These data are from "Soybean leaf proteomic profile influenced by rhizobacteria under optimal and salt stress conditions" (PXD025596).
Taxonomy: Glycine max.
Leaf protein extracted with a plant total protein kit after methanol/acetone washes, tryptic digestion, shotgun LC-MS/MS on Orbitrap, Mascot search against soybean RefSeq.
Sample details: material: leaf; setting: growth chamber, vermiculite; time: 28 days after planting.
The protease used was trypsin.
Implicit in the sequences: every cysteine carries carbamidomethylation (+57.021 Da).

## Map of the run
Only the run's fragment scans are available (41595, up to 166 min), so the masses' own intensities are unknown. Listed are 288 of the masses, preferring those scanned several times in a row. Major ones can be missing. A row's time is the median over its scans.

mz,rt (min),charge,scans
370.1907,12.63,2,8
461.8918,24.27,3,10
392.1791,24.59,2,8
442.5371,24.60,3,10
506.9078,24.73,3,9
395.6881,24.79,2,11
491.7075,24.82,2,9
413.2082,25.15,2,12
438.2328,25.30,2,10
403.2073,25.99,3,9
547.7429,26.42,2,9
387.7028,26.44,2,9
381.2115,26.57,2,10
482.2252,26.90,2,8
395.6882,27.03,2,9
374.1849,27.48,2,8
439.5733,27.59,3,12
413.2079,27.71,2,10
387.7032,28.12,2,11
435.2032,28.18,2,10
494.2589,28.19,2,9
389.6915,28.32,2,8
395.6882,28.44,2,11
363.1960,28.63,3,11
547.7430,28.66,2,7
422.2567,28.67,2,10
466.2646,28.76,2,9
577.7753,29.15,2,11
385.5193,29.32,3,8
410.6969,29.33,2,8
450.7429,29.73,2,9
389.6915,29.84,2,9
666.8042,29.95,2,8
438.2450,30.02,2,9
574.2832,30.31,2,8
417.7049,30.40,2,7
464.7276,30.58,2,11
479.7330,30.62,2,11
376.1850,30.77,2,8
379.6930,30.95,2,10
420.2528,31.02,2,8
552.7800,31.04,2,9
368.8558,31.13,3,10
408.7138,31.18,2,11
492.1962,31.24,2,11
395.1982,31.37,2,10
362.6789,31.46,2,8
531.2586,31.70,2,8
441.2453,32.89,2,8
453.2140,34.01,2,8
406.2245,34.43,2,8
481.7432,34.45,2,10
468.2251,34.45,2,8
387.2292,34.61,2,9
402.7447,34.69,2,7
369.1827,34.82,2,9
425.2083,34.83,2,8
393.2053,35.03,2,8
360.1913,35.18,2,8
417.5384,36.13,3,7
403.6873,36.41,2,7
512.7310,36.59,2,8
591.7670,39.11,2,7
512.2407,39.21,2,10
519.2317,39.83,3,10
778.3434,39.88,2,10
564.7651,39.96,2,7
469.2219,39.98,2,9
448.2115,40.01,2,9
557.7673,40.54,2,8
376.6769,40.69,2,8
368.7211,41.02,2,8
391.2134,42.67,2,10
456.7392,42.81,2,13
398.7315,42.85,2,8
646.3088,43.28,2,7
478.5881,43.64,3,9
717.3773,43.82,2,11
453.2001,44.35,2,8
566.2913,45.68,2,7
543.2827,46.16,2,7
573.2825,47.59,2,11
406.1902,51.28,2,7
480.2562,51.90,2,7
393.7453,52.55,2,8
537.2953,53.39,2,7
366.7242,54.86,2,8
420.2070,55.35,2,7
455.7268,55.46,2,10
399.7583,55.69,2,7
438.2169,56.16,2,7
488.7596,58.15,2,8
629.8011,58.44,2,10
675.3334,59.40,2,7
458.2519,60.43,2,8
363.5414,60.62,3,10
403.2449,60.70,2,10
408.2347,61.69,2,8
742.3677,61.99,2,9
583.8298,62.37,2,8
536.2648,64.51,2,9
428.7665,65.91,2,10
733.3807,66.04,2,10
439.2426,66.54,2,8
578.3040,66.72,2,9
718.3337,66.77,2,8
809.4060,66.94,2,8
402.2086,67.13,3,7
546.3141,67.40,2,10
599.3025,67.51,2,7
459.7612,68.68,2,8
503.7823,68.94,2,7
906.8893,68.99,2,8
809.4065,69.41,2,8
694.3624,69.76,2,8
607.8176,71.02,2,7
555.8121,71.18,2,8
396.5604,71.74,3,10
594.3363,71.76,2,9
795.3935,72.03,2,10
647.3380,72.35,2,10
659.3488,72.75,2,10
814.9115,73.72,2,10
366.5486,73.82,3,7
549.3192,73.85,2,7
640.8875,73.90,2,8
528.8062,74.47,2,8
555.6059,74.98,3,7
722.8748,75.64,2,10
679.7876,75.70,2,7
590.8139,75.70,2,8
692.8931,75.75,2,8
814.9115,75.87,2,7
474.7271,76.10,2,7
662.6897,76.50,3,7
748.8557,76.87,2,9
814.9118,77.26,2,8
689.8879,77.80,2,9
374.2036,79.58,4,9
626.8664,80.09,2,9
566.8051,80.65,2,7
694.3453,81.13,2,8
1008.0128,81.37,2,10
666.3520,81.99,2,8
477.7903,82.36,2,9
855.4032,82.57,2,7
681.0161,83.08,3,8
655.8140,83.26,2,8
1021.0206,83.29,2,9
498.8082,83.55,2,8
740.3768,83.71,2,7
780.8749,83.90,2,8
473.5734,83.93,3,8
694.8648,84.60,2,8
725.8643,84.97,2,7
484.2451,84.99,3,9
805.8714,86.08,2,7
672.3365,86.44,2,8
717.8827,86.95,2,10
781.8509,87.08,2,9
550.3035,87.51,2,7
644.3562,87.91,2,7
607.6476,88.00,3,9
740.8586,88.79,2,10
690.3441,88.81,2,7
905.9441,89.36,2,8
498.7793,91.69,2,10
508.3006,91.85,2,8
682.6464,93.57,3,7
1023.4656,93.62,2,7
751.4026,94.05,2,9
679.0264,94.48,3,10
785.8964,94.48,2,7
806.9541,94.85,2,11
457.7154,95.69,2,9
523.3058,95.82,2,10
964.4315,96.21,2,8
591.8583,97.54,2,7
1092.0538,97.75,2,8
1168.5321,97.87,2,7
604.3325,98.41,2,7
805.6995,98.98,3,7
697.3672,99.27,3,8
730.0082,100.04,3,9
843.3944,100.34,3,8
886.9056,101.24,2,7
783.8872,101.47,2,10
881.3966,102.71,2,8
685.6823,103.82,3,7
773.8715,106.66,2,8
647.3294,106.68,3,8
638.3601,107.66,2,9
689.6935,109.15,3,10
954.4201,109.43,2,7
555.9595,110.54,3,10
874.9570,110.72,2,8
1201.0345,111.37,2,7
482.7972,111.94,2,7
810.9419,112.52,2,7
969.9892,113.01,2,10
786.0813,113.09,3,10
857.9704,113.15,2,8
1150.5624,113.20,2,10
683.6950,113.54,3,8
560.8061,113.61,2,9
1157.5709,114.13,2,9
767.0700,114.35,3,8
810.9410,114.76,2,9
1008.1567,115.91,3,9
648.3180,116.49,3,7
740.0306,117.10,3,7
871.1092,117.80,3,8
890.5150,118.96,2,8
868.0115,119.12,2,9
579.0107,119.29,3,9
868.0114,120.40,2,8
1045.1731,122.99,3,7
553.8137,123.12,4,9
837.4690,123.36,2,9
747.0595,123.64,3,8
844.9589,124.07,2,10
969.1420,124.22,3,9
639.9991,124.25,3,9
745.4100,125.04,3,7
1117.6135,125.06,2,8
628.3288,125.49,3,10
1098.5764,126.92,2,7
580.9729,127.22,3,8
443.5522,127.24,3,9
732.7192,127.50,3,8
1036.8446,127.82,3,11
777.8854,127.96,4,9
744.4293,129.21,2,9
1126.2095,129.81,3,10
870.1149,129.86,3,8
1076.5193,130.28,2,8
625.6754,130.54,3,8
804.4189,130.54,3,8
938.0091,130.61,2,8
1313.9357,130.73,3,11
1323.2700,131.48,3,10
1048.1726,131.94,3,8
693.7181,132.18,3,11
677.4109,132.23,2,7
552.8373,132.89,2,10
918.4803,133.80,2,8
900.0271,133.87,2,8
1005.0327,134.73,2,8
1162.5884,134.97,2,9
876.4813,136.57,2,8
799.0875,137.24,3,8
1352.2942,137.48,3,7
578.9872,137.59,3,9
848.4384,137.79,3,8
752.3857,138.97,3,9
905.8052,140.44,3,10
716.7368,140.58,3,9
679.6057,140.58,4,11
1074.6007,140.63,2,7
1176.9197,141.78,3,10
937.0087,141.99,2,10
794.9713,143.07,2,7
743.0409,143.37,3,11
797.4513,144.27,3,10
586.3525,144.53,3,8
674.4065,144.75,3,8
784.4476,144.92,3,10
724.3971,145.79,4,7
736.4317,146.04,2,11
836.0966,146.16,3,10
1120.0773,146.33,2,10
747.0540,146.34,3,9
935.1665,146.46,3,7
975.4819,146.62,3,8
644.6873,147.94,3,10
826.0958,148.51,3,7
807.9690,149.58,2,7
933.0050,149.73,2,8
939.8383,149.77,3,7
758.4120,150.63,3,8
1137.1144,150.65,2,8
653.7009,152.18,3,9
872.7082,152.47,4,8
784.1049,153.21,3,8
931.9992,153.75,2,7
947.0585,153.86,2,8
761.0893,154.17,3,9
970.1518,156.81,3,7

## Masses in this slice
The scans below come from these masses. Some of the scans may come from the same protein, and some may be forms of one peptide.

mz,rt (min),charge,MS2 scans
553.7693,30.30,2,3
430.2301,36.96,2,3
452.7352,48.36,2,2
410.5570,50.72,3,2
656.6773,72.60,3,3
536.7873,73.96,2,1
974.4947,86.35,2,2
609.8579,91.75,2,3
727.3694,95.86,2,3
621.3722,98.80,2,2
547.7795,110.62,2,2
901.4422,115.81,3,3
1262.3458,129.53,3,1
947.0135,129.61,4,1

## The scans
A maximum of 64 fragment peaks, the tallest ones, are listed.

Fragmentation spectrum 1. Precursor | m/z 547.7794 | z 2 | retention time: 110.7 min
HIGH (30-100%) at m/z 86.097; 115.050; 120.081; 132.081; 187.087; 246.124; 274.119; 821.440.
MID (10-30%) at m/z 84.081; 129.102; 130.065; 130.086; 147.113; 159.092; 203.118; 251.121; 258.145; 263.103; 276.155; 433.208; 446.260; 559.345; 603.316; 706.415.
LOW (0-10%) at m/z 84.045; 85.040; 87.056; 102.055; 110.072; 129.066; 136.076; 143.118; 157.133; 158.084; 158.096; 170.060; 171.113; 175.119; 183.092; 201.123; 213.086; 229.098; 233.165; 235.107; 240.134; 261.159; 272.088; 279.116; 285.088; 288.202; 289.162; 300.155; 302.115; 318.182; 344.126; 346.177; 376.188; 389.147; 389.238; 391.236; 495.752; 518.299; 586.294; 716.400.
Marked peaks:
- 147.113: y(1) +K
- 276.155: y(2) +E
- 389.238: y(3) +L
- 446.260: y(4) +G
- 559.345: y(5) +L
- 706.415: y(6) +F
- 821.440: y(7) +D
- 274.119: b(2) +SW
- 389.147: b(3) +D
- 129.102: y(1)-H2O
- 130.086: y(1)-NH3
- 258.145: y(2)-H2O
- 495.752: y(8)-NH3^2+
- 246.124: a(2)
- 143.118: int(LG-CO)
- 171.113: int(LG)
- 233.165: int(FL-CO)
- 235.107: int(DF-CO)
- 261.159: int(FL)
- 263.103: int(DF)
- 300.155: int(GLE)
- 302.115: int(WD)
- 318.182: int(FLG)
- 376.188: int(DFL)
- 433.208: int(DFLG)
- 84.045: imm. E-H2O
- 84.081: imm. K-NH3
- 86.097: imm. L/I
- 102.055: imm. E
- 120.081: imm. F
- 159.092: imm. W
Putative peptide: SWDFLGLEK
Assignment confidence: 0.99
Source protein: Subtilisin-like protease (LOC100795195, A0A0R0GGN1)

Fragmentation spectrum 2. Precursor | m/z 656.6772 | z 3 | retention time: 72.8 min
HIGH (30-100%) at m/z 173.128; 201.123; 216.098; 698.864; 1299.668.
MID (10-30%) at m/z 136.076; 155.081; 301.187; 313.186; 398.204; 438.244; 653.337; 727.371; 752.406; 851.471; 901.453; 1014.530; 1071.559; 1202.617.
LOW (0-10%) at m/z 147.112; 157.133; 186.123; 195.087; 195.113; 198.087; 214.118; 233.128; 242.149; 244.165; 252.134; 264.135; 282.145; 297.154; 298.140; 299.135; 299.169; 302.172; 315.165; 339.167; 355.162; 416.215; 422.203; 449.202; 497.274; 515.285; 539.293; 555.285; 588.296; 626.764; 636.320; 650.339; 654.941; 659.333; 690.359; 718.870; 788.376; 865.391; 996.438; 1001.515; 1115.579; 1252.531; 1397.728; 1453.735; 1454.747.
Marked peaks:
- 147.112: y(1) +K
- 244.165: y(2) +P
- 301.187: y(3) +G
- 438.244: y(4) +H
- 539.293: y(5) +T
- 653.337: y(6) +N
- 752.406: y(7) +V
- 851.471: y(8) +V
- 1014.530: y(9) +Y
- 1115.579: y(10) +T
- 1202.617: y(11) +S
- 1299.668: y(12) +P
- 650.339: y(12)^2+
- 698.864: y(13)^2+ +P
- 1453.735: y(14) +G
- 727.371: y(14)^2+
- 201.123: b(2) +TV
- 302.172: b(3) +T
- 416.215: b(4) +N
- 515.285: b(5) +V
- 690.359: y(13)-NH3^2+
- 718.870: y(14)-NH3^2+
- 398.204: b(4)-H2O
- 497.274: b(5)-H2O
- 555.285: b(6)-NH3
- 173.128: a(2)
- 155.081: int(GP)
- 186.123: int(NV-CO)
- 195.087: int(HG)
- 195.113: int(PP)
- 198.087: int(TN-H2O)
- 214.118: int(NV)
- 216.098: int(TN)
- 252.134: int(GPP)
- 264.135: int(PPS-H2O)
- 282.145: int(PPS)
- 297.154: int(VTN-H2O)
- 313.186: int(VVN)
- 315.165: int(VTN)
- 339.167: int(GPPS)
- 449.202: int(PSTY)
- 136.076: imm. Y
- 1454.747: y(14) isotope
Putative peptide: TVTNVGPPSTYVVNTHGPK
Assignment confidence: 0.99
Source protein: Subtilisin-like protease (LOC100795195, A0A0R0GGN1)

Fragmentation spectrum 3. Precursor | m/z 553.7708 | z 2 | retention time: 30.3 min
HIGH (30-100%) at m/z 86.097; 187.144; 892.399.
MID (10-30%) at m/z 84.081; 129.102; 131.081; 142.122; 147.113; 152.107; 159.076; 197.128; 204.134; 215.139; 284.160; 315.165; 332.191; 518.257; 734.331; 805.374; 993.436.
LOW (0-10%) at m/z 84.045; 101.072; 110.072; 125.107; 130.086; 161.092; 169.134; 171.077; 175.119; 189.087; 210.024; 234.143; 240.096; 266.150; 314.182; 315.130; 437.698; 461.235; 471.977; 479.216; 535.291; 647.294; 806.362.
Marked peaks:
- 147.113: y(1) +K
- 204.134: y(2) +G
- 332.191: y(3) +Q
- 461.235: y(4) +E
- 518.257: y(5) +G
- 647.294: y(6) +E
- 734.331: y(7) +S
- 805.374: y(8) +A
- 892.399: y(9) +S
- 215.139: b(2) +LT
- 129.102: y(1)-H2O
- 130.086: y(1)-NH3
- 314.182: y(3)-H2O
- 315.165: y(3)-NH3
- 437.698: y(9)-H2O^2+
- 197.128: b(2)-H2O
- 284.160: b(3)-H2O
- 187.144: a(2)
- 131.081: int(SA-CO)
- 159.076: int(SA)
- 161.092: int(TS-CO)
- 171.077: int(TS-H2O)
- 189.087: int(TS)
- 315.130: int(GEQ)
- 84.045: imm. E-H2O
- 84.081: imm. K-NH3
- 86.097: imm. L/I
- 101.072: imm. Q
Putative peptide: LTSASEGEQGK
Assignment confidence: 0.99
Source protein: Subtilisin-like protease (LOC100795195, A0A0R0GGN1)

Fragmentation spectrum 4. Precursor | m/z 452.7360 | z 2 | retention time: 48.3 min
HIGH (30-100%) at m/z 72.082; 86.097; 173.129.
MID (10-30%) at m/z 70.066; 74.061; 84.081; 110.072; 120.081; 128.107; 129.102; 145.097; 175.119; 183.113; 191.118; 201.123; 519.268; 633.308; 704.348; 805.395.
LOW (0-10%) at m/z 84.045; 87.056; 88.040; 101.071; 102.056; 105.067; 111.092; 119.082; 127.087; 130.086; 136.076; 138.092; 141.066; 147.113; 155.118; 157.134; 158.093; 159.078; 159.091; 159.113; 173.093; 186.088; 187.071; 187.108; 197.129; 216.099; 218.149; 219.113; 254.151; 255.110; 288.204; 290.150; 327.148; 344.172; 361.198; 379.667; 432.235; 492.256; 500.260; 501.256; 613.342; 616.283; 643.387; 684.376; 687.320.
Marked peaks:
- 175.119: y(1) +R
- 361.198: y(2) +W
- 432.235: y(3) +A
- 519.268: y(4) +S
- 633.308: y(5) +N
- 704.348: y(6) +A
- 805.395: y(7) +T
- 201.123: b(2) +VT
- 158.093: y(1)-NH3
- 344.172: y(2)-NH3
- 501.256: y(4)-H2O
- 616.283: y(5)-NH3
- 687.320: y(6)-NH3
- 183.113: b(2)-H2O
- 254.151: b(3)-H2O
- 173.129: a(2)
- 141.066: int(SA-H2O)
- 145.097: int(TA-CO)
- 159.078: int(SA)
- 173.093: int(TA)
- 186.088: int(AN)
- 72.082: imm. V
- 74.061: imm. T
- 87.056: imm. N
- 159.091: imm. W
Putative peptide: VTANSAWR
Assignment confidence: 0.99
Source protein: Subtilisin-like protease (LOC100795195, A0A0R0GGN1)

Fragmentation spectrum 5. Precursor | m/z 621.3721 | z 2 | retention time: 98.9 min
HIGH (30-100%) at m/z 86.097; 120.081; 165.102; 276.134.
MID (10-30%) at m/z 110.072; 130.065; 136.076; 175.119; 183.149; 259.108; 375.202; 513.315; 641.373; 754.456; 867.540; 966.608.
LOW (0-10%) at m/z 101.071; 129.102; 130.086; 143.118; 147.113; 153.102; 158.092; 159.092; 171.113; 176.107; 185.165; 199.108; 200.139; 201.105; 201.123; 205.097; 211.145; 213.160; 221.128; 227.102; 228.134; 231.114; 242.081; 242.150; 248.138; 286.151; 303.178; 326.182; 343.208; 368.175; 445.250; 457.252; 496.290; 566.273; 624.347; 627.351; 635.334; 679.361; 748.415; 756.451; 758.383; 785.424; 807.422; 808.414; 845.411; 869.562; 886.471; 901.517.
Marked peaks:
- 175.119: y(1) +R
- 303.178: y(3) +GA
- 513.315: y(5) +PI
- 641.373: y(6) +Q
- 754.456: y(7) +L
- 867.540: y(8) +I
- 966.608: y(9) +V
- 276.134: b(2) +FQ
- 375.202: b(3) +V
- 158.092: y(1)-NH3
- 286.151: y(3)-NH3
- 496.290: y(5)-NH3
- 624.347: y(6)-NH3
- 259.108: b(2)-NH3
- 248.138: a(2)
- 143.118: int(IG-CO)
- 171.113: int(IG)
- 183.149: int(PI-CO)
- 185.165: int(VI-CO)
- 200.139: int(QV-CO)
- 211.145: int(PI)
- 213.160: int(VI)
- 228.134: int(QV)
- 242.150: int(LQ)
- 86.097: imm. L/I
- 101.071: imm. Q
- 120.081: imm. F
Putative peptide: FQVILQPIGAR
Assignment confidence: 0.99
Source protein: Subtilisin-like protease (LOC100795195, A0A0R0GGN1)

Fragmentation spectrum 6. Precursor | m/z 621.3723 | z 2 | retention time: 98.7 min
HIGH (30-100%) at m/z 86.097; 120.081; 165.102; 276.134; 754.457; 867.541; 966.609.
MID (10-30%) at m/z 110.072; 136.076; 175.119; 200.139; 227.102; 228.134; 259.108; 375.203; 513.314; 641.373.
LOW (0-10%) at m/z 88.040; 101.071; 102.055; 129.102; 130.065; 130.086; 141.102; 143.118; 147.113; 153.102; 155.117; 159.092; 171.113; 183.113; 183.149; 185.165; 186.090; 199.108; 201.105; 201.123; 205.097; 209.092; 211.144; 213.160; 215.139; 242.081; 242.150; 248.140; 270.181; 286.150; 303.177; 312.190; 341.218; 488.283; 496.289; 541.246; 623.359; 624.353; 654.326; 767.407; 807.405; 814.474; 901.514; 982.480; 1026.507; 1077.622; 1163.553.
Same precursor as scan 5 and at about the same time. The peaks in common include scan 5's b(3), y(1), y(3), y(5), y(6), y(7), y(8) and y(9).
Marked peaks:
- 175.119: y(1) +R
- 303.177: y(3) +GA
- 513.314: y(5) +PI
- 641.373: y(6) +Q
- 754.457: y(7) +L
- 867.541: y(8) +I
- 966.609: y(9) +V
- 276.134: b(2) +FQ
- 375.203: b(3) +V
- 488.283: b(4) +I
- 286.150: y(3)-NH3
- 496.289: y(5)-NH3
- 624.353: y(6)-NH3
- 259.108: b(2)-NH3
- 248.140: a(2)
- 143.118: int(IG-CO)
- 171.113: int(IG)
- 183.149: int(PI-CO)
- 185.165: int(VI-CO)
- 200.139: int(QV-CO)
- 211.144: int(PI)
- 213.160: int(VI)
- 228.134: int(QV)
- 242.150: int(LQ)
- 341.218: int(QVI)
- 86.097: imm. L/I
- 101.071: imm. Q
- 120.081: imm. F
Putative peptide: FQVILQPIGAR
Assignment confidence: 0.99
Source protein: Subtilisin-like protease (LOC100795195, A0A0R0GGN1)

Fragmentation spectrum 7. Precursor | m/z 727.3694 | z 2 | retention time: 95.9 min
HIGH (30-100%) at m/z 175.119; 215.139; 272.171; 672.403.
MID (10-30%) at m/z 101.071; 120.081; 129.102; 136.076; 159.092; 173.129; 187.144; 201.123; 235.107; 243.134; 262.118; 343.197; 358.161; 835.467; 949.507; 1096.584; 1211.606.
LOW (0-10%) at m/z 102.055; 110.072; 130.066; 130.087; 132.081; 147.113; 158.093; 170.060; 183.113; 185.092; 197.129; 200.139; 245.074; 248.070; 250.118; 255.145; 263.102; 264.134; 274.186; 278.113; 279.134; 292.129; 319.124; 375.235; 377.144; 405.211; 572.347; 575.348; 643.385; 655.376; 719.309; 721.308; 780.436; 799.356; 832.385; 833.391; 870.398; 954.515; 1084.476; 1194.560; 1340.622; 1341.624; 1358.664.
Marked peaks:
- 175.119: y(1) +R
- 274.186: y(2) +V
- 375.235: y(3) +T
- 575.348: y(5) +SI
- 672.403: y(6) +P
- 835.467: y(7) +Y
- 949.507: y(8) +N
- 1096.584: y(9) +F
- 1211.606: y(10) +D
- 243.134: b(2) +IE
- 358.161: b(3) +D
- 158.093: y(1)-NH3
- 655.376: y(6)-NH3
- 215.139: a(2)
- 173.129: int(SI-CO)
- 183.113: int(SI-H2O)
- 185.092: int(PS)
- 201.123: int(SI)
- 235.107: int(DF-CO)
- 250.118: int(NY-CO)
- 262.118: int(FN)
- 263.102: int(DF)
- 278.113: int(NY)
- 377.144: int(DFN)
- 102.055: imm. E
- 120.081: imm. F
- 136.076: imm. Y
Putative peptide: IEDFNYPSITVR
Assignment confidence: 0.99
Source protein: Subtilisin-like protease (LOC100795195, A0A0R0GGN1)

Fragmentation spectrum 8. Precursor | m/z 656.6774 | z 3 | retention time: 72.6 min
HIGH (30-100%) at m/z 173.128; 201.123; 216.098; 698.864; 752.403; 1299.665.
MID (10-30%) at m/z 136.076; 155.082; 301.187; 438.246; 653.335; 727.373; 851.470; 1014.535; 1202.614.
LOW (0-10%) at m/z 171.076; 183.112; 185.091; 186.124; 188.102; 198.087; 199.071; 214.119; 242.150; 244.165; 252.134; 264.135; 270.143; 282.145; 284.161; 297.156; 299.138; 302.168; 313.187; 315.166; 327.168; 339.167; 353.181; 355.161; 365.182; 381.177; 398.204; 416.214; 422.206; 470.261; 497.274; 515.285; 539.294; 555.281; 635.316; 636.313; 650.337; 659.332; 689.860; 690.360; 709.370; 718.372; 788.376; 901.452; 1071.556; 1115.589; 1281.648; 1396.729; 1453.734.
The same precursor as scan 2 and at about the same time. Shared peaks include that scan's y(9), y(10), y(11), y(12), y(12)^2+, y(13)^2+, y(14) and y(14)^2+.
Marked peaks:
- 244.165: y(2) +PK
- 301.187: y(3) +G
- 438.246: y(4) +H
- 539.294: y(5) +T
- 653.335: y(6) +N
- 327.168: y(6)^2+
- 752.403: y(7) +V
- 851.470: y(8) +V
- 1014.535: y(9) +Y
- 1115.589: y(10) +T
- 1202.614: y(11) +S
- 1299.665: y(12) +P
- 650.337: y(12)^2+
- 1396.729: y(13) +P
- 698.864: y(13)^2+
- 1453.734: y(14) +G
- 727.373: y(14)^2+
- 201.123: b(2) +TV
- 302.168: b(3) +T
- 416.214: b(4) +N
- 515.285: b(5) +V
- 636.313: y(6)-NH3
- 1281.648: y(12)-H2O
- 689.860: y(13)-H2O^2+
- 718.372: y(14)-H2O^2+
- 183.112: b(2)-H2O
- 284.161: b(3)-H2O
- 398.204: b(4)-H2O
- 497.274: b(5)-H2O
- 555.281: b(6)-NH3
- 173.128: a(2)
- 155.082: int(GP)
- 185.091: int(PS)
- 186.124: int(NV-CO)
- 188.102: int(TN-CO)
- 198.087: int(TN-H2O)
- 214.119: int(NV)
- 216.098: int(TN)
- 252.134: int(GPP)
- 264.135: int(PPS-H2O)
- 282.145: int(PPS)
- 297.156: int(VTN-H2O)
- 313.187: int(VVN)
- 315.166: int(VTN)
- 339.167: int(GPPS)
- 136.076: imm. Y
Putative peptide: TVTNVGPPSTYVVNTHGPK
Assignment confidence: 0.99
Source protein: Subtilisin-like protease (LOC100795195, A0A0R0GGN1)

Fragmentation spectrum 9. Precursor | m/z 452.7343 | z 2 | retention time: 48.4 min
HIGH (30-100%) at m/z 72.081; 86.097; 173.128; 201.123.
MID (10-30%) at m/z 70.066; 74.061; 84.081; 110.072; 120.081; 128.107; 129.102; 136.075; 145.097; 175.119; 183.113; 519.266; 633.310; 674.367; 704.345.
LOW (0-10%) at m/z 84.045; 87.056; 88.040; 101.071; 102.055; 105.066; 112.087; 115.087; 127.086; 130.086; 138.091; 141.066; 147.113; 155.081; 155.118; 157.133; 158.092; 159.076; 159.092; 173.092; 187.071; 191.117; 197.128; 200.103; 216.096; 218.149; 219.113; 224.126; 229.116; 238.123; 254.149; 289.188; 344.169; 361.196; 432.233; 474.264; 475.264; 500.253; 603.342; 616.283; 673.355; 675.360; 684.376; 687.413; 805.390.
The same precursor as scan 4 and at about the same time. The peaks in common include that scan's b(2), y(1), y(2), y(3), y(4), y(5), y(6) and y(7).
Marked peaks:
- 175.119: y(1) +R
- 361.196: y(2) +W
- 432.233: y(3) +A
- 519.266: y(4) +S
- 633.310: y(5) +N
- 704.345: y(6) +A
- 805.390: y(7) +T
- 201.123: b(2) +VT
- 158.092: y(1)-NH3
- 344.169: y(2)-NH3
- 616.283: y(5)-NH3
- 183.113: b(2)-H2O
- 254.149: b(3)-H2O
- 173.128: a(2)
- 141.066: int(SA-H2O)
- 145.097: int(TA-CO)
- 155.081: int(TA-H2O)
- 159.076: int(SA)
- 173.092: int(TA)
- 72.081: imm. V
- 74.061: imm. T
- 87.056: imm. N
- 112.087: imm. R-NH3
- 159.092: imm. W
Putative peptide: VTANSAWR
Assignment confidence: 0.99
Source protein: Subtilisin-like protease (LOC100795195, A0A0R0GGN1)

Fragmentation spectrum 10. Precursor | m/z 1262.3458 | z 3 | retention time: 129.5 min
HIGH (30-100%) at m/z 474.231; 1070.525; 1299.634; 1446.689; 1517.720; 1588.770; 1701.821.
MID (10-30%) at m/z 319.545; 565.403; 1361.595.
Marked peaks:
- 474.231: y(4)
- 1070.525: y(11)
- 1299.634: y(13) +TQ
- 1446.689: y(14) +F
- 1517.720: y(15) +A
- 1588.770: y(16) +A
Putative peptide: GPSSVQPLILKPDITAPGVNVIAAFTQGAGPSNLPSDR
Assignment confidence: 0.60
Source protein: Subtilisin-like protease (LOC100795195, A0A0R0GGN1), if the peptide is right

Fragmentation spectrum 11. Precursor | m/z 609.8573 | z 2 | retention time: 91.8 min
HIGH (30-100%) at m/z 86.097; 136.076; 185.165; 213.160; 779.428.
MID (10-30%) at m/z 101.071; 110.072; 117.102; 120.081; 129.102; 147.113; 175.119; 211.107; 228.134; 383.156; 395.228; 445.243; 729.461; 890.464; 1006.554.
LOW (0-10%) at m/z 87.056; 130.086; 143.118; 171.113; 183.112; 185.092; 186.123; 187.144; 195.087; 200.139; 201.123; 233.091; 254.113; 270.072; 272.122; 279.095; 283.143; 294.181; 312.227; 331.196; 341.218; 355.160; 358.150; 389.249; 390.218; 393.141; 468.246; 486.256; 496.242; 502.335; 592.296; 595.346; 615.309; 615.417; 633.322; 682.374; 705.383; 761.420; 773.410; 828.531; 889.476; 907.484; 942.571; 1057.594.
Marked peaks:
- 147.113: y(1) +K
- 294.181: y(2) +F
- 395.228: y(3) +T
- 595.346: y(5) +SL
- 682.374: y(6) +S
- 779.428: y(7) +P
- 390.218: y(7)^2+
- 907.484: y(8) +Q
- 1006.554: y(9) +V
- 213.160: b(2) +VL
- 312.227: b(3) +V
- 129.102: y(1)-H2O
- 130.086: y(1)-NH3
- 761.420: y(7)-H2O
- 889.476: y(8)-H2O
- 890.464: y(8)-NH3
- 445.243: y(8)-H2O^2+
- 185.165: a(2)
- 183.112: int(SL-H2O)
- 185.092: int(PS)
- 200.139: int(VQ-CO)
- 201.123: int(SL)
- 228.134: int(VQ)
- 254.113: int(PSS-H2O)
- 272.122: int(PSS)
- 341.218: int(LVQ)
- 486.256: int(PSSLT)
- 633.322: int(PSSLTF)
- 86.097: imm. L/I
- 101.071: imm. Q
- 120.081: imm. F
Putative peptide: VLVQPSSLTFK
Assignment confidence: 0.99
Source protein: Subtilisin-like protease (LOC100795195, A0A0R0GGN1)
Likely also present: YDNVNLITIR, charge 2, m/z 610.83; its peaks: y(1) 175.119, b(2) 279.095, y(3) 389.249, b(3) 393.141, y(4) 502.335, y(5) 615.417, y(6) 729.461, y(7) 828.531, y(8) 942.571, y(9) 1057.594

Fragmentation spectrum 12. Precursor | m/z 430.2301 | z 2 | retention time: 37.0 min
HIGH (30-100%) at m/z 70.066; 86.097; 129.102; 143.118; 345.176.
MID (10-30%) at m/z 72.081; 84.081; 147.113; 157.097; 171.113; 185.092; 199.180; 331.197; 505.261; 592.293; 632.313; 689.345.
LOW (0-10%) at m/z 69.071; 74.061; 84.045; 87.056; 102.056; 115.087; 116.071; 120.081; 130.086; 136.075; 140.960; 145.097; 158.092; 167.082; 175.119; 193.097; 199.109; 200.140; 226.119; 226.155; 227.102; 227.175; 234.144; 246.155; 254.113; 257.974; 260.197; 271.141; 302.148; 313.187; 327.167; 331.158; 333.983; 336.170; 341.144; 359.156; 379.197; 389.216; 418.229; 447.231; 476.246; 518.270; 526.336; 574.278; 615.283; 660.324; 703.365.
Marked peaks:
- 147.113: y(1) +K
- 234.144: y(2) +S
- 331.197: y(3) +P
- 418.229: y(4) +S
- 505.261: y(5) +S
- 592.293: y(6) +S
- 689.345: y(7) +P
- 345.176: y(7)^2+
- 171.113: b(2) +GL
- 129.102: y(1)-H2O
- 130.086: y(1)-NH3
- 313.187: y(3)-H2O
- 574.278: y(6)-H2O
- 336.170: y(7)-H2O^2+
- 143.118: a(2)
- 157.097: int(PS-CO)
- 167.082: int(PS-H2O)
- 185.092: int(PS)
- 359.156: int(PSSS)
- 70.066: imm. P
- 84.081: imm. K-NH3
- 86.097: imm. L/I
Putative peptide: GLPSSSPSK
Assignment confidence: 0.99
Source protein: Subtilisin-like protease (LOC100795195, A0A0R0GGN1)

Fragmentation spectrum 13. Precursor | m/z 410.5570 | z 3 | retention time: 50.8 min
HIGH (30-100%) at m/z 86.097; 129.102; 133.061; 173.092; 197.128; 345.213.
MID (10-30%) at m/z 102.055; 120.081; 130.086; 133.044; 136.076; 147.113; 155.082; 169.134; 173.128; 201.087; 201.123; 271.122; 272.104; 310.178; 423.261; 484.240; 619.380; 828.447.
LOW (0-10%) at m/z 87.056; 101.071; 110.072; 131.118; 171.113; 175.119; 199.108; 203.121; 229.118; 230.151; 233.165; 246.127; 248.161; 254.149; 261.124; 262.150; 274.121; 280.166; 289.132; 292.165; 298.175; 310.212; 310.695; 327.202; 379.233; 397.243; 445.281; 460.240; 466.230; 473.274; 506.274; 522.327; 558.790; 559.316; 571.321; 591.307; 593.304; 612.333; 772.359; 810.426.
Marked peaks:
- 147.113: y(1) +K
- 248.161: y(2) +T
- 345.213: y(3) +P
- 460.240: y(4) +D
- 828.447: y(8)
- 558.790: y(10)^2+ +CK
- 274.121: b(2) +LC
- 129.102: y(1)-H2O
- 130.086: y(1)-NH3
- 230.151: y(2)-H2O
- 327.202: y(3)-H2O
- 246.127: a(2)
- 484.240: int(PGTLD)
- 86.097: imm. L/I
- 133.044: imm. C(cam)
Putative peptide: LCKPGTLDPTK
Assignment confidence: 0.99
Source protein: Subtilisin-like protease (LOC100795195, A0A0R0GGN1)

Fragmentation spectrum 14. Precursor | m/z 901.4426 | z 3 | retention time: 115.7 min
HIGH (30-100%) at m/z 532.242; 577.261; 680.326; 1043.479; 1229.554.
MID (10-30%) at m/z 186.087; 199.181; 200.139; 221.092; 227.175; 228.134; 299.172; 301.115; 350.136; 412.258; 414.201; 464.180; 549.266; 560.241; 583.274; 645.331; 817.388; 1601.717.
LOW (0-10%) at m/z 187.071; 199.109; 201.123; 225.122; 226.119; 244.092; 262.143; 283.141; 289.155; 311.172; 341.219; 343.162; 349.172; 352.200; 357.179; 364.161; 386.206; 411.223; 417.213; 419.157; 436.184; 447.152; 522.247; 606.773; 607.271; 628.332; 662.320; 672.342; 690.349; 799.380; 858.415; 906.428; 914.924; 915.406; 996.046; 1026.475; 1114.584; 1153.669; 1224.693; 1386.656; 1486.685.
Marked peaks:
- 262.143: y(2) +DK
- 349.172: y(3) +S
- 583.274: y(5) +SF
- 680.326: y(6) +P
- 817.388: y(7) +H
- 1043.479: y(9) +PE
- 522.247: y(9)^2+
- 1229.554: y(10) +W
- 1486.685: y(13) +TGV
- 1601.717: y(14) +D
- 914.924: y(16)^2+ +NI
- 221.092: b(2) +YG
- 350.136: b(3) +E
- 464.180: b(4) +N
- 577.261: b(5) +I
- 690.349: b(6) +I
- 662.320: y(6)-H2O
- 799.380: y(7)-H2O
- 606.773: y(10)-NH3^2+
- 906.428: y(16)-NH3^2+
- 447.152: b(4)-NH3
- 560.241: b(5)-NH3
- 672.342: b(6)-H2O
- 436.184: a(4)
- 549.266: a(5)
- 186.087: int(AN)
- 187.071: int(GE)
- 199.181: int(II-CO)
- 200.139: int(NI-CO)
- 227.175: int(II)
- 228.134: int(NI)
- 244.092: int(EN)
- 299.172: int(IAN)
- 301.115: int(GEN)
- 341.219: int(NII)
- 343.162: int(NID)
- 357.179: int(ENI)
- 364.161: int(PEH)
- 412.258: int(IIAN)
- 414.201: int(GENI)
- 607.271: y(10)-NH3^2+ isotope
Putative peptide: YGENIIIANIDTGVWPEHPSFSDK
Assignment confidence: 0.99
Source protein: Subtilisin-like protease (LOC100795195, A0A0R0GGN1)

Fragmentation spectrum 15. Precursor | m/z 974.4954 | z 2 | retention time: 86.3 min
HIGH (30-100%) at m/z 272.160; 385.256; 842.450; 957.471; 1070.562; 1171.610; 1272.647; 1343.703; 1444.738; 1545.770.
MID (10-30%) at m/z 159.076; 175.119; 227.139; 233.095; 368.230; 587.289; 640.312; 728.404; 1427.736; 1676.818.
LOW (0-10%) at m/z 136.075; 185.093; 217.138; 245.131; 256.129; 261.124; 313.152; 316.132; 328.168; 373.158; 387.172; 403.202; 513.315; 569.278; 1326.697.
Marked peaks:
- 175.119: y(1) +R
- 385.256: y(3) +PI
- 513.315: y(4) +Q
- 728.404: y(6) +TN
- 842.450: y(7) +N
- 957.471: y(8) +D
- 1070.562: y(9) +L
- 1171.610: y(10) +T
- 1272.647: y(11) +T
- 1343.703: y(12) +A
- 1444.738: y(13) +T
- 1545.770: y(14) +T
- 1676.818: y(15) +M
- 159.076: b(2) +SA
- 272.160: b(3) +I
- 403.202: b(4) +M
- 368.230: y(3)-NH3
- 1427.736: y(13)-NH3
- 587.289: b(6)-H2O
- 217.138: int(IM-CO)
- 233.095: int(MT)
- 245.131: int(IM)
Putative peptide: SAIMTTATTLDNTNQPIR
Assignment confidence: 0.99
Source protein: Subtilisin-like protease (LOC100795195, A0A0R0GGN1)

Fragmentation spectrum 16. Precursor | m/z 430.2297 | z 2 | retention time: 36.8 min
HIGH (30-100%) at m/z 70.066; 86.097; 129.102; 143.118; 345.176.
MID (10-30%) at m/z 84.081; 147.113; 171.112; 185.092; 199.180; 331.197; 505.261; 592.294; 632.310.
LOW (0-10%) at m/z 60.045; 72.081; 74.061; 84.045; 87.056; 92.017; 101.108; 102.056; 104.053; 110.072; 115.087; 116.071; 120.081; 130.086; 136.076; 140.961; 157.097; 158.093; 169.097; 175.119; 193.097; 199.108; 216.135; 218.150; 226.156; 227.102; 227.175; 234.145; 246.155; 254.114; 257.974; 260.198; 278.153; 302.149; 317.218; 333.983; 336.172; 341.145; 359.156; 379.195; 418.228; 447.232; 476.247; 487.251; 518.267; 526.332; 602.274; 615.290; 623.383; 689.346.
The same precursor as scan 12 and at about the same time. Recurring here: that scan's y(1), y(2), y(3), y(4), y(5), y(6), y(7) and y(7)^2+.
Marked peaks:
- 147.113: y(1) +K
- 234.145: y(2) +S
- 331.197: y(3) +P
- 418.228: y(4) +S
- 505.261: y(5) +S
- 592.294: y(6) +S
- 689.346: y(7) +P
- 345.176: y(7)^2+
- 171.112: b(2) +GL
- 129.102: y(1)-H2O
- 130.086: y(1)-NH3
- 216.135: y(2)-H2O
- 487.251: y(5)-H2O
- 336.172: y(7)-H2O^2+
- 143.118: a(2)
- 157.097: int(PS-CO)
- 185.092: int(PS)
- 359.156: int(PSSS)
- 60.045: imm. S
- 70.066: imm. P
- 84.081: imm. K-NH3
- 86.097: imm. L/I
- 101.108: imm. K
Putative peptide: GLPSSSPSK
Assignment confidence: 0.99
Source protein: Subtilisin-like protease (LOC100795195, A0A0R0GGN1)

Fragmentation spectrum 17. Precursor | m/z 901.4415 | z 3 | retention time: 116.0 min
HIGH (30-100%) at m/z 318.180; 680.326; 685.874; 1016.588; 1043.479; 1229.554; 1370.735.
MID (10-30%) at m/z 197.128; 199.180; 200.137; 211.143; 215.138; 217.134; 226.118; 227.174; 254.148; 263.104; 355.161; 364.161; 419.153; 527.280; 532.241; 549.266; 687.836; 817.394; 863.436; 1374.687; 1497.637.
The same precursor as scan 14 and at about the same time. The peaks in common include that scan's y(6), y(7), y(9) and y(10).
Marked peaks:
- 680.326: y(6)
- 817.394: y(7) +H
- 1043.479: y(9) +PE
- 1229.554: y(10) +W
- 1374.687: b(13)
- 364.161: int(PEH)
Putative peptide: YGENIIIANIDTGVWPEHPSFSDK
Assignment confidence: 0.60
Source protein: Subtilisin-like protease (LOC100795195, A0A0R0GGN1), if the peptide is right

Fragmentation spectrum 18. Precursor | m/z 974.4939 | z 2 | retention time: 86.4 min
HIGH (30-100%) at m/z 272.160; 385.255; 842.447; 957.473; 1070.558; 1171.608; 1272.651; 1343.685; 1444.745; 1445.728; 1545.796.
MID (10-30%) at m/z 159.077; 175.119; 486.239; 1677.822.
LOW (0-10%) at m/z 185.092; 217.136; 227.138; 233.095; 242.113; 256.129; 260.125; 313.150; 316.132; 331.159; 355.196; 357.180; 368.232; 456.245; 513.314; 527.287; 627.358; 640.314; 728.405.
Same precursor as scan 15 and at about the same time. Recurring here: scan 15's y(7), y(8), y(9), y(10), y(11), y(12), y(13) and y(14).
Marked peaks:
- 175.119: y(1) +R
- 385.255: y(3) +PI
- 513.314: y(4) +Q
- 627.358: y(5) +N
- 728.405: y(6) +T
- 842.447: y(7) +N
- 957.473: y(8) +D
- 1070.558: y(9) +L
- 1171.608: y(10) +T
- 1272.651: y(11) +T
- 1343.685: y(12) +A
- 1444.745: y(13) +T
- 1545.796: y(14) +T
- 159.077: b(2) +SA
- 272.160: b(3) +I
- 368.232: y(3)-NH3
- 486.239: b(5)-H2O
- 233.095: int(MT)
Putative peptide: SAIMTTATTLDNTNQPIR
Assignment confidence: 0.99
Source protein: Subtilisin-like protease (LOC100795195, A0A0R0GGN1)

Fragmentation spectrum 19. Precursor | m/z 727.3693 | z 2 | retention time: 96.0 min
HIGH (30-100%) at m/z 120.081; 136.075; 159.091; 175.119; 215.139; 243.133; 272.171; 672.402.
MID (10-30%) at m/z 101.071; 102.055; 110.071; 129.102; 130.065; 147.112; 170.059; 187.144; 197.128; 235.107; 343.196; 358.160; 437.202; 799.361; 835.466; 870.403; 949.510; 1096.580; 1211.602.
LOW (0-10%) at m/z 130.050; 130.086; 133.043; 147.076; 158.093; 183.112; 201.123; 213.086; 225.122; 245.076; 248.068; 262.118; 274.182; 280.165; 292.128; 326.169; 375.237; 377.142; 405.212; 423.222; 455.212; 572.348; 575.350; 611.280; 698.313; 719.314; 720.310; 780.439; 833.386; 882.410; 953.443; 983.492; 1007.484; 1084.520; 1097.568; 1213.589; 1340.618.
Same precursor as scan 7 and at about the same time. The peaks in common include that scan's y(1), y(3), y(5), y(6), y(7), y(8), y(9) and y(10).
Marked peaks:
- 175.119: y(1) +R
- 375.237: y(3) +TV
- 575.350: y(5) +SI
- 672.402: y(6) +P
- 835.466: y(7) +Y
- 949.510: y(8) +N
- 1096.580: y(9) +F
- 1211.602: y(10) +D
- 243.133: b(2) +IE
- 358.160: b(3) +D
- 158.093: y(1)-NH3
- 225.122: b(2)-H2O
- 215.139: a(2)
- 183.112: int(SI-H2O)
- 201.123: int(SI)
- 245.076: int(ED)
- 262.118: int(FN)
- 377.142: int(DFN)
- 102.055: imm. E
- 120.081: imm. F
- 136.075: imm. Y
Putative peptide: IEDFNYPSITVR
Assignment confidence: 0.99
Source protein: Subtilisin-like protease (LOC100795195, A0A0R0GGN1)

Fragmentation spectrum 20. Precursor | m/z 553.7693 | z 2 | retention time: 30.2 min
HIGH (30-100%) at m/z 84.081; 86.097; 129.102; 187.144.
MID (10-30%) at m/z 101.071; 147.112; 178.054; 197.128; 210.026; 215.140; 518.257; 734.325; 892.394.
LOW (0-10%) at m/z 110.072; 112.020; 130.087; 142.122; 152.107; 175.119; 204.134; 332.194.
Same precursor as scan 3 and at about the same time. Recurring here: scan 3's b(2), y(1), y(2), y(3), y(5), y(7) and y(9).
Marked peaks:
- 147.112: y(1) +K
- 204.134: y(2) +G
- 332.194: y(3) +Q
- 518.257: y(5) +GE
- 734.325: y(7) +SE
- 892.394: y(9) +SA
- 215.140: b(2) +LT
- 129.102: y(1)-H2O
- 130.087: y(1)-NH3
- 197.128: b(2)-H2O
- 187.144: a(2)
- 84.081: imm. K-NH3
- 86.097: imm. L/I
- 101.071: imm. Q
Putative peptide: LTSASEGEQGK
Assignment confidence: 0.99
Source protein: Subtilisin-like protease (LOC100795195, A0A0R0GGN1)

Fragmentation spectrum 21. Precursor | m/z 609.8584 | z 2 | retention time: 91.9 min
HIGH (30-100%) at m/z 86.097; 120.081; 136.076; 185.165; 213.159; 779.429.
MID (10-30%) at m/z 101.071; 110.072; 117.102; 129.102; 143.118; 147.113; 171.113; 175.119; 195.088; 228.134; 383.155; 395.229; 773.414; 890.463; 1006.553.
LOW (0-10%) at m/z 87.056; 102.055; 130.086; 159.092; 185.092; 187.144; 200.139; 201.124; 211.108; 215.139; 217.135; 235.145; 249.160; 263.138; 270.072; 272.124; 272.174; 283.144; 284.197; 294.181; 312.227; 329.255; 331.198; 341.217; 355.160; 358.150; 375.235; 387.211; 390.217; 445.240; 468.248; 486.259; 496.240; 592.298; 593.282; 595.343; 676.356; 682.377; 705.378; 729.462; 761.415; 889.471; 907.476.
Same precursor as scan 11 and at about the same time. The peaks in common include scan 11's y(1), y(2), y(3), y(5), y(6), y(7), y(7)^2+ and y(9).
Marked peaks:
- 147.113: y(1) +K
- 294.181: y(2) +F
- 395.229: y(3) +T
- 595.343: y(5) +SL
- 682.377: y(6) +S
- 779.429: y(7) +P
- 390.217: y(7)^2+
- 1006.553: y(9) +VQ
- 213.159: b(2) +VL
- 312.227: b(3) +V
- 129.102: y(1)-H2O
- 130.086: y(1)-NH3
- 761.415: y(7)-H2O
- 889.471: y(8)-H2O
- 890.463: y(8)-NH3
- 445.240: y(8)-H2O^2+
- 185.165: a(2)
- 185.092: int(PS)
- 187.144: int(LT-CO)
- 200.139: int(VQ-CO)
- 201.124: int(SL)
- 215.139: int(LT)
- 228.134: int(VQ)
- 272.124: int(PSS)
- 341.217: int(LVQ)
- 86.097: imm. L/I
- 101.071: imm. Q
- 120.081: imm. F
Putative peptide: VLVQPSSLTFK
Assignment confidence: 0.99
Source protein: Subtilisin-like protease (LOC100795195, A0A0R0GGN1)

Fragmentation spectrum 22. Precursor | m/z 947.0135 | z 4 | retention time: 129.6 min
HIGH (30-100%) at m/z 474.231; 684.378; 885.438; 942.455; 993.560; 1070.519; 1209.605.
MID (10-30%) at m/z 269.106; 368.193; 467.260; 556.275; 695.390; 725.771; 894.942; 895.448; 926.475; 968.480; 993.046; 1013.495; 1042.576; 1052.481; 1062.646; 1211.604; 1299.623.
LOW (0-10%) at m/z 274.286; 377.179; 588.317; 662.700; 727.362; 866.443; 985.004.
Marked peaks:
- 377.179: y(3) +SDR
- 474.231: y(4) +P
- 885.438: y(8)
- 942.455: y(9) +G
- 1013.495: y(10) +A
- 1070.519: y(11) +G
- 1299.623: y(13) +TQ
- 556.275: b(6)
- 993.046: b(20)^2+
- 1042.576: b(21)^2+ +V
- 368.193: int(PGVN)
- 467.260: int(PGVNV)
Putative peptide: GPSSVQPLILKPDITAPGVNVIAAFTQGAGPSNLPSDR
Assignment confidence: 0.90
Source protein: Subtilisin-like protease (LOC100795195, A0A0R0GGN1)

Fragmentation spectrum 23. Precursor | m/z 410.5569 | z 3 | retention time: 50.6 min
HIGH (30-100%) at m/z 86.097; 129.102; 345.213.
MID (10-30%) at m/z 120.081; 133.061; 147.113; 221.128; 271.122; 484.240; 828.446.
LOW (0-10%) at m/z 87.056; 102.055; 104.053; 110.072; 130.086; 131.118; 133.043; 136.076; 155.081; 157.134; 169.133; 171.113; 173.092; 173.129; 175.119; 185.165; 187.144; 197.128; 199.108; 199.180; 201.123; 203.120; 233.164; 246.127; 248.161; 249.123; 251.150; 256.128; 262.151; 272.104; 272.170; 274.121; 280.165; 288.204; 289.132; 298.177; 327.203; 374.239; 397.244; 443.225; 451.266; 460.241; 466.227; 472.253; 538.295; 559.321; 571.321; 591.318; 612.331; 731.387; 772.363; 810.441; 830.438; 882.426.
Same precursor as scan 13 and at about the same time. Shared peaks include that scan's b(2), y(1), y(2), y(3), y(4) and y(8).
Marked peaks:
- 147.113: y(1) +K
- 248.161: y(2) +T
- 345.213: y(3) +P
- 460.241: y(4) +D
- 731.387: y(7) +GTL
- 828.446: y(8) +P
- 274.121: b(2) +LC
- 443.225: b(8)^2+
- 129.102: y(1)-H2O
- 130.086: y(1)-NH3
- 327.203: y(3)-H2O
- 810.441: y(8)-H2O
- 246.127: a(2)
- 256.128: int(PGT)
- 484.240: int(PGTLD)
- 86.097: imm. L/I
- 133.043: imm. C(cam)
Putative peptide: LCKPGTLDPTK
Assignment confidence: 0.99
Source protein: Subtilisin-like protease (LOC100795195, A0A0R0GGN1)

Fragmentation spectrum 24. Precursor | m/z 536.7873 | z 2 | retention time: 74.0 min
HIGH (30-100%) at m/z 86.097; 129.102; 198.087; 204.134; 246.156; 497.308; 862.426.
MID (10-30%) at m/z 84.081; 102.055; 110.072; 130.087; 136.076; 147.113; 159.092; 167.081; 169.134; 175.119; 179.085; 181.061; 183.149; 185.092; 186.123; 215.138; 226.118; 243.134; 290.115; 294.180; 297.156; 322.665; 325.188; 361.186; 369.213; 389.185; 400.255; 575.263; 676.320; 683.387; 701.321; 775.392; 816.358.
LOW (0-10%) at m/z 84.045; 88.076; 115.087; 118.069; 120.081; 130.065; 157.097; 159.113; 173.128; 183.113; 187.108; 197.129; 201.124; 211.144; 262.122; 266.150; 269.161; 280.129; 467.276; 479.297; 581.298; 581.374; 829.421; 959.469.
Marked peaks:
- 175.119: y(1) +R
- 246.156: y(2) +A
- 361.186: y(3) +D
- 676.320: y(6) +SID
- 775.392: y(7) +V
- 862.426: y(8) +S
- 959.469: y(9) +P
- 211.144: b(2) +LP
- 183.149: a(2)
- 86.097: imm. L/I
Putative peptide: LPSVSIDDAR
Assignment confidence: 0.99
Source protein: Subtilisin-like protease (LOC100795195, A0A0R0GGN1)

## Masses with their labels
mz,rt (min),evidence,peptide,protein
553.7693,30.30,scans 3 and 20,LTSASEGEQGK,Subtilisin-like protease (A0A0R0GGN1)
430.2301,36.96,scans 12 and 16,GLPSSSPSK,Subtilisin-like protease (A0A0R0GGN1)
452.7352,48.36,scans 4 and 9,VTANSAWR,Subtilisin-like protease (A0A0R0GGN1)
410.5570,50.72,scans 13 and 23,LCKPGTLDPTK,Subtilisin-like protease (A0A0R0GGN1)
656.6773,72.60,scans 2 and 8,TVTNVGPPSTYVVNTHGPK,Subtilisin-like protease (A0A0R0GGN1)
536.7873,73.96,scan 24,LPSVSIDDAR,Subtilisin-like protease (A0A0R0GGN1)
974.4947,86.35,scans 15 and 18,SAIMTTATTLDNTNQPIR,Subtilisin-like protease (A0A0R0GGN1)
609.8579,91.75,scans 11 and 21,VLVQPSSLTFK,Subtilisin-like protease (A0A0R0GGN1)
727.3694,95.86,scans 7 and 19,IEDFNYPSITVR,Subtilisin-like protease (A0A0R0GGN1)
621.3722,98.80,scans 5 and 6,FQVILQPIGAR,Subtilisin-like protease (A0A0R0GGN1)
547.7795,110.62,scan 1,SWDFLGLEK,Subtilisin-like protease (A0A0R0GGN1)
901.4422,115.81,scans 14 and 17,YGENIIIANIDTGVWPEHPSFSDK,Subtilisin-like protease (A0A0R0GGN1)
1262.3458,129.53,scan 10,GPSSVQPLILKPDITAPGVNVIAAFTQGAGPSNLPSDR (uncertain),"Subtilisin-like protease (A0A0R0GGN1), if the peptide is right"
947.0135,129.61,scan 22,GPSSVQPLILKPDITAPGVNVIAAFTQGAGPSNLPSDR,Subtilisin-like protease (A0A0R0GGN1)

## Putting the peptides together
- Scans 1, 2, 3, 4, 5, 6, 7, 8, 9, 11, 12, 13, 14, 15, 16, 18, 19, 20, 21, 22, 23 and 24: 13 peptides of Subtilisin-like protease (LOC100795195, A0A0R0GGN1). These scans cover residues 118-126, 130-137, 141-164, 382-390, 403-423, 437-447, 525-562, 601-618, 686-697, 709-727, 731-741 and 749-759 of its 783 residues. Scans 10 and 17 may belong here too.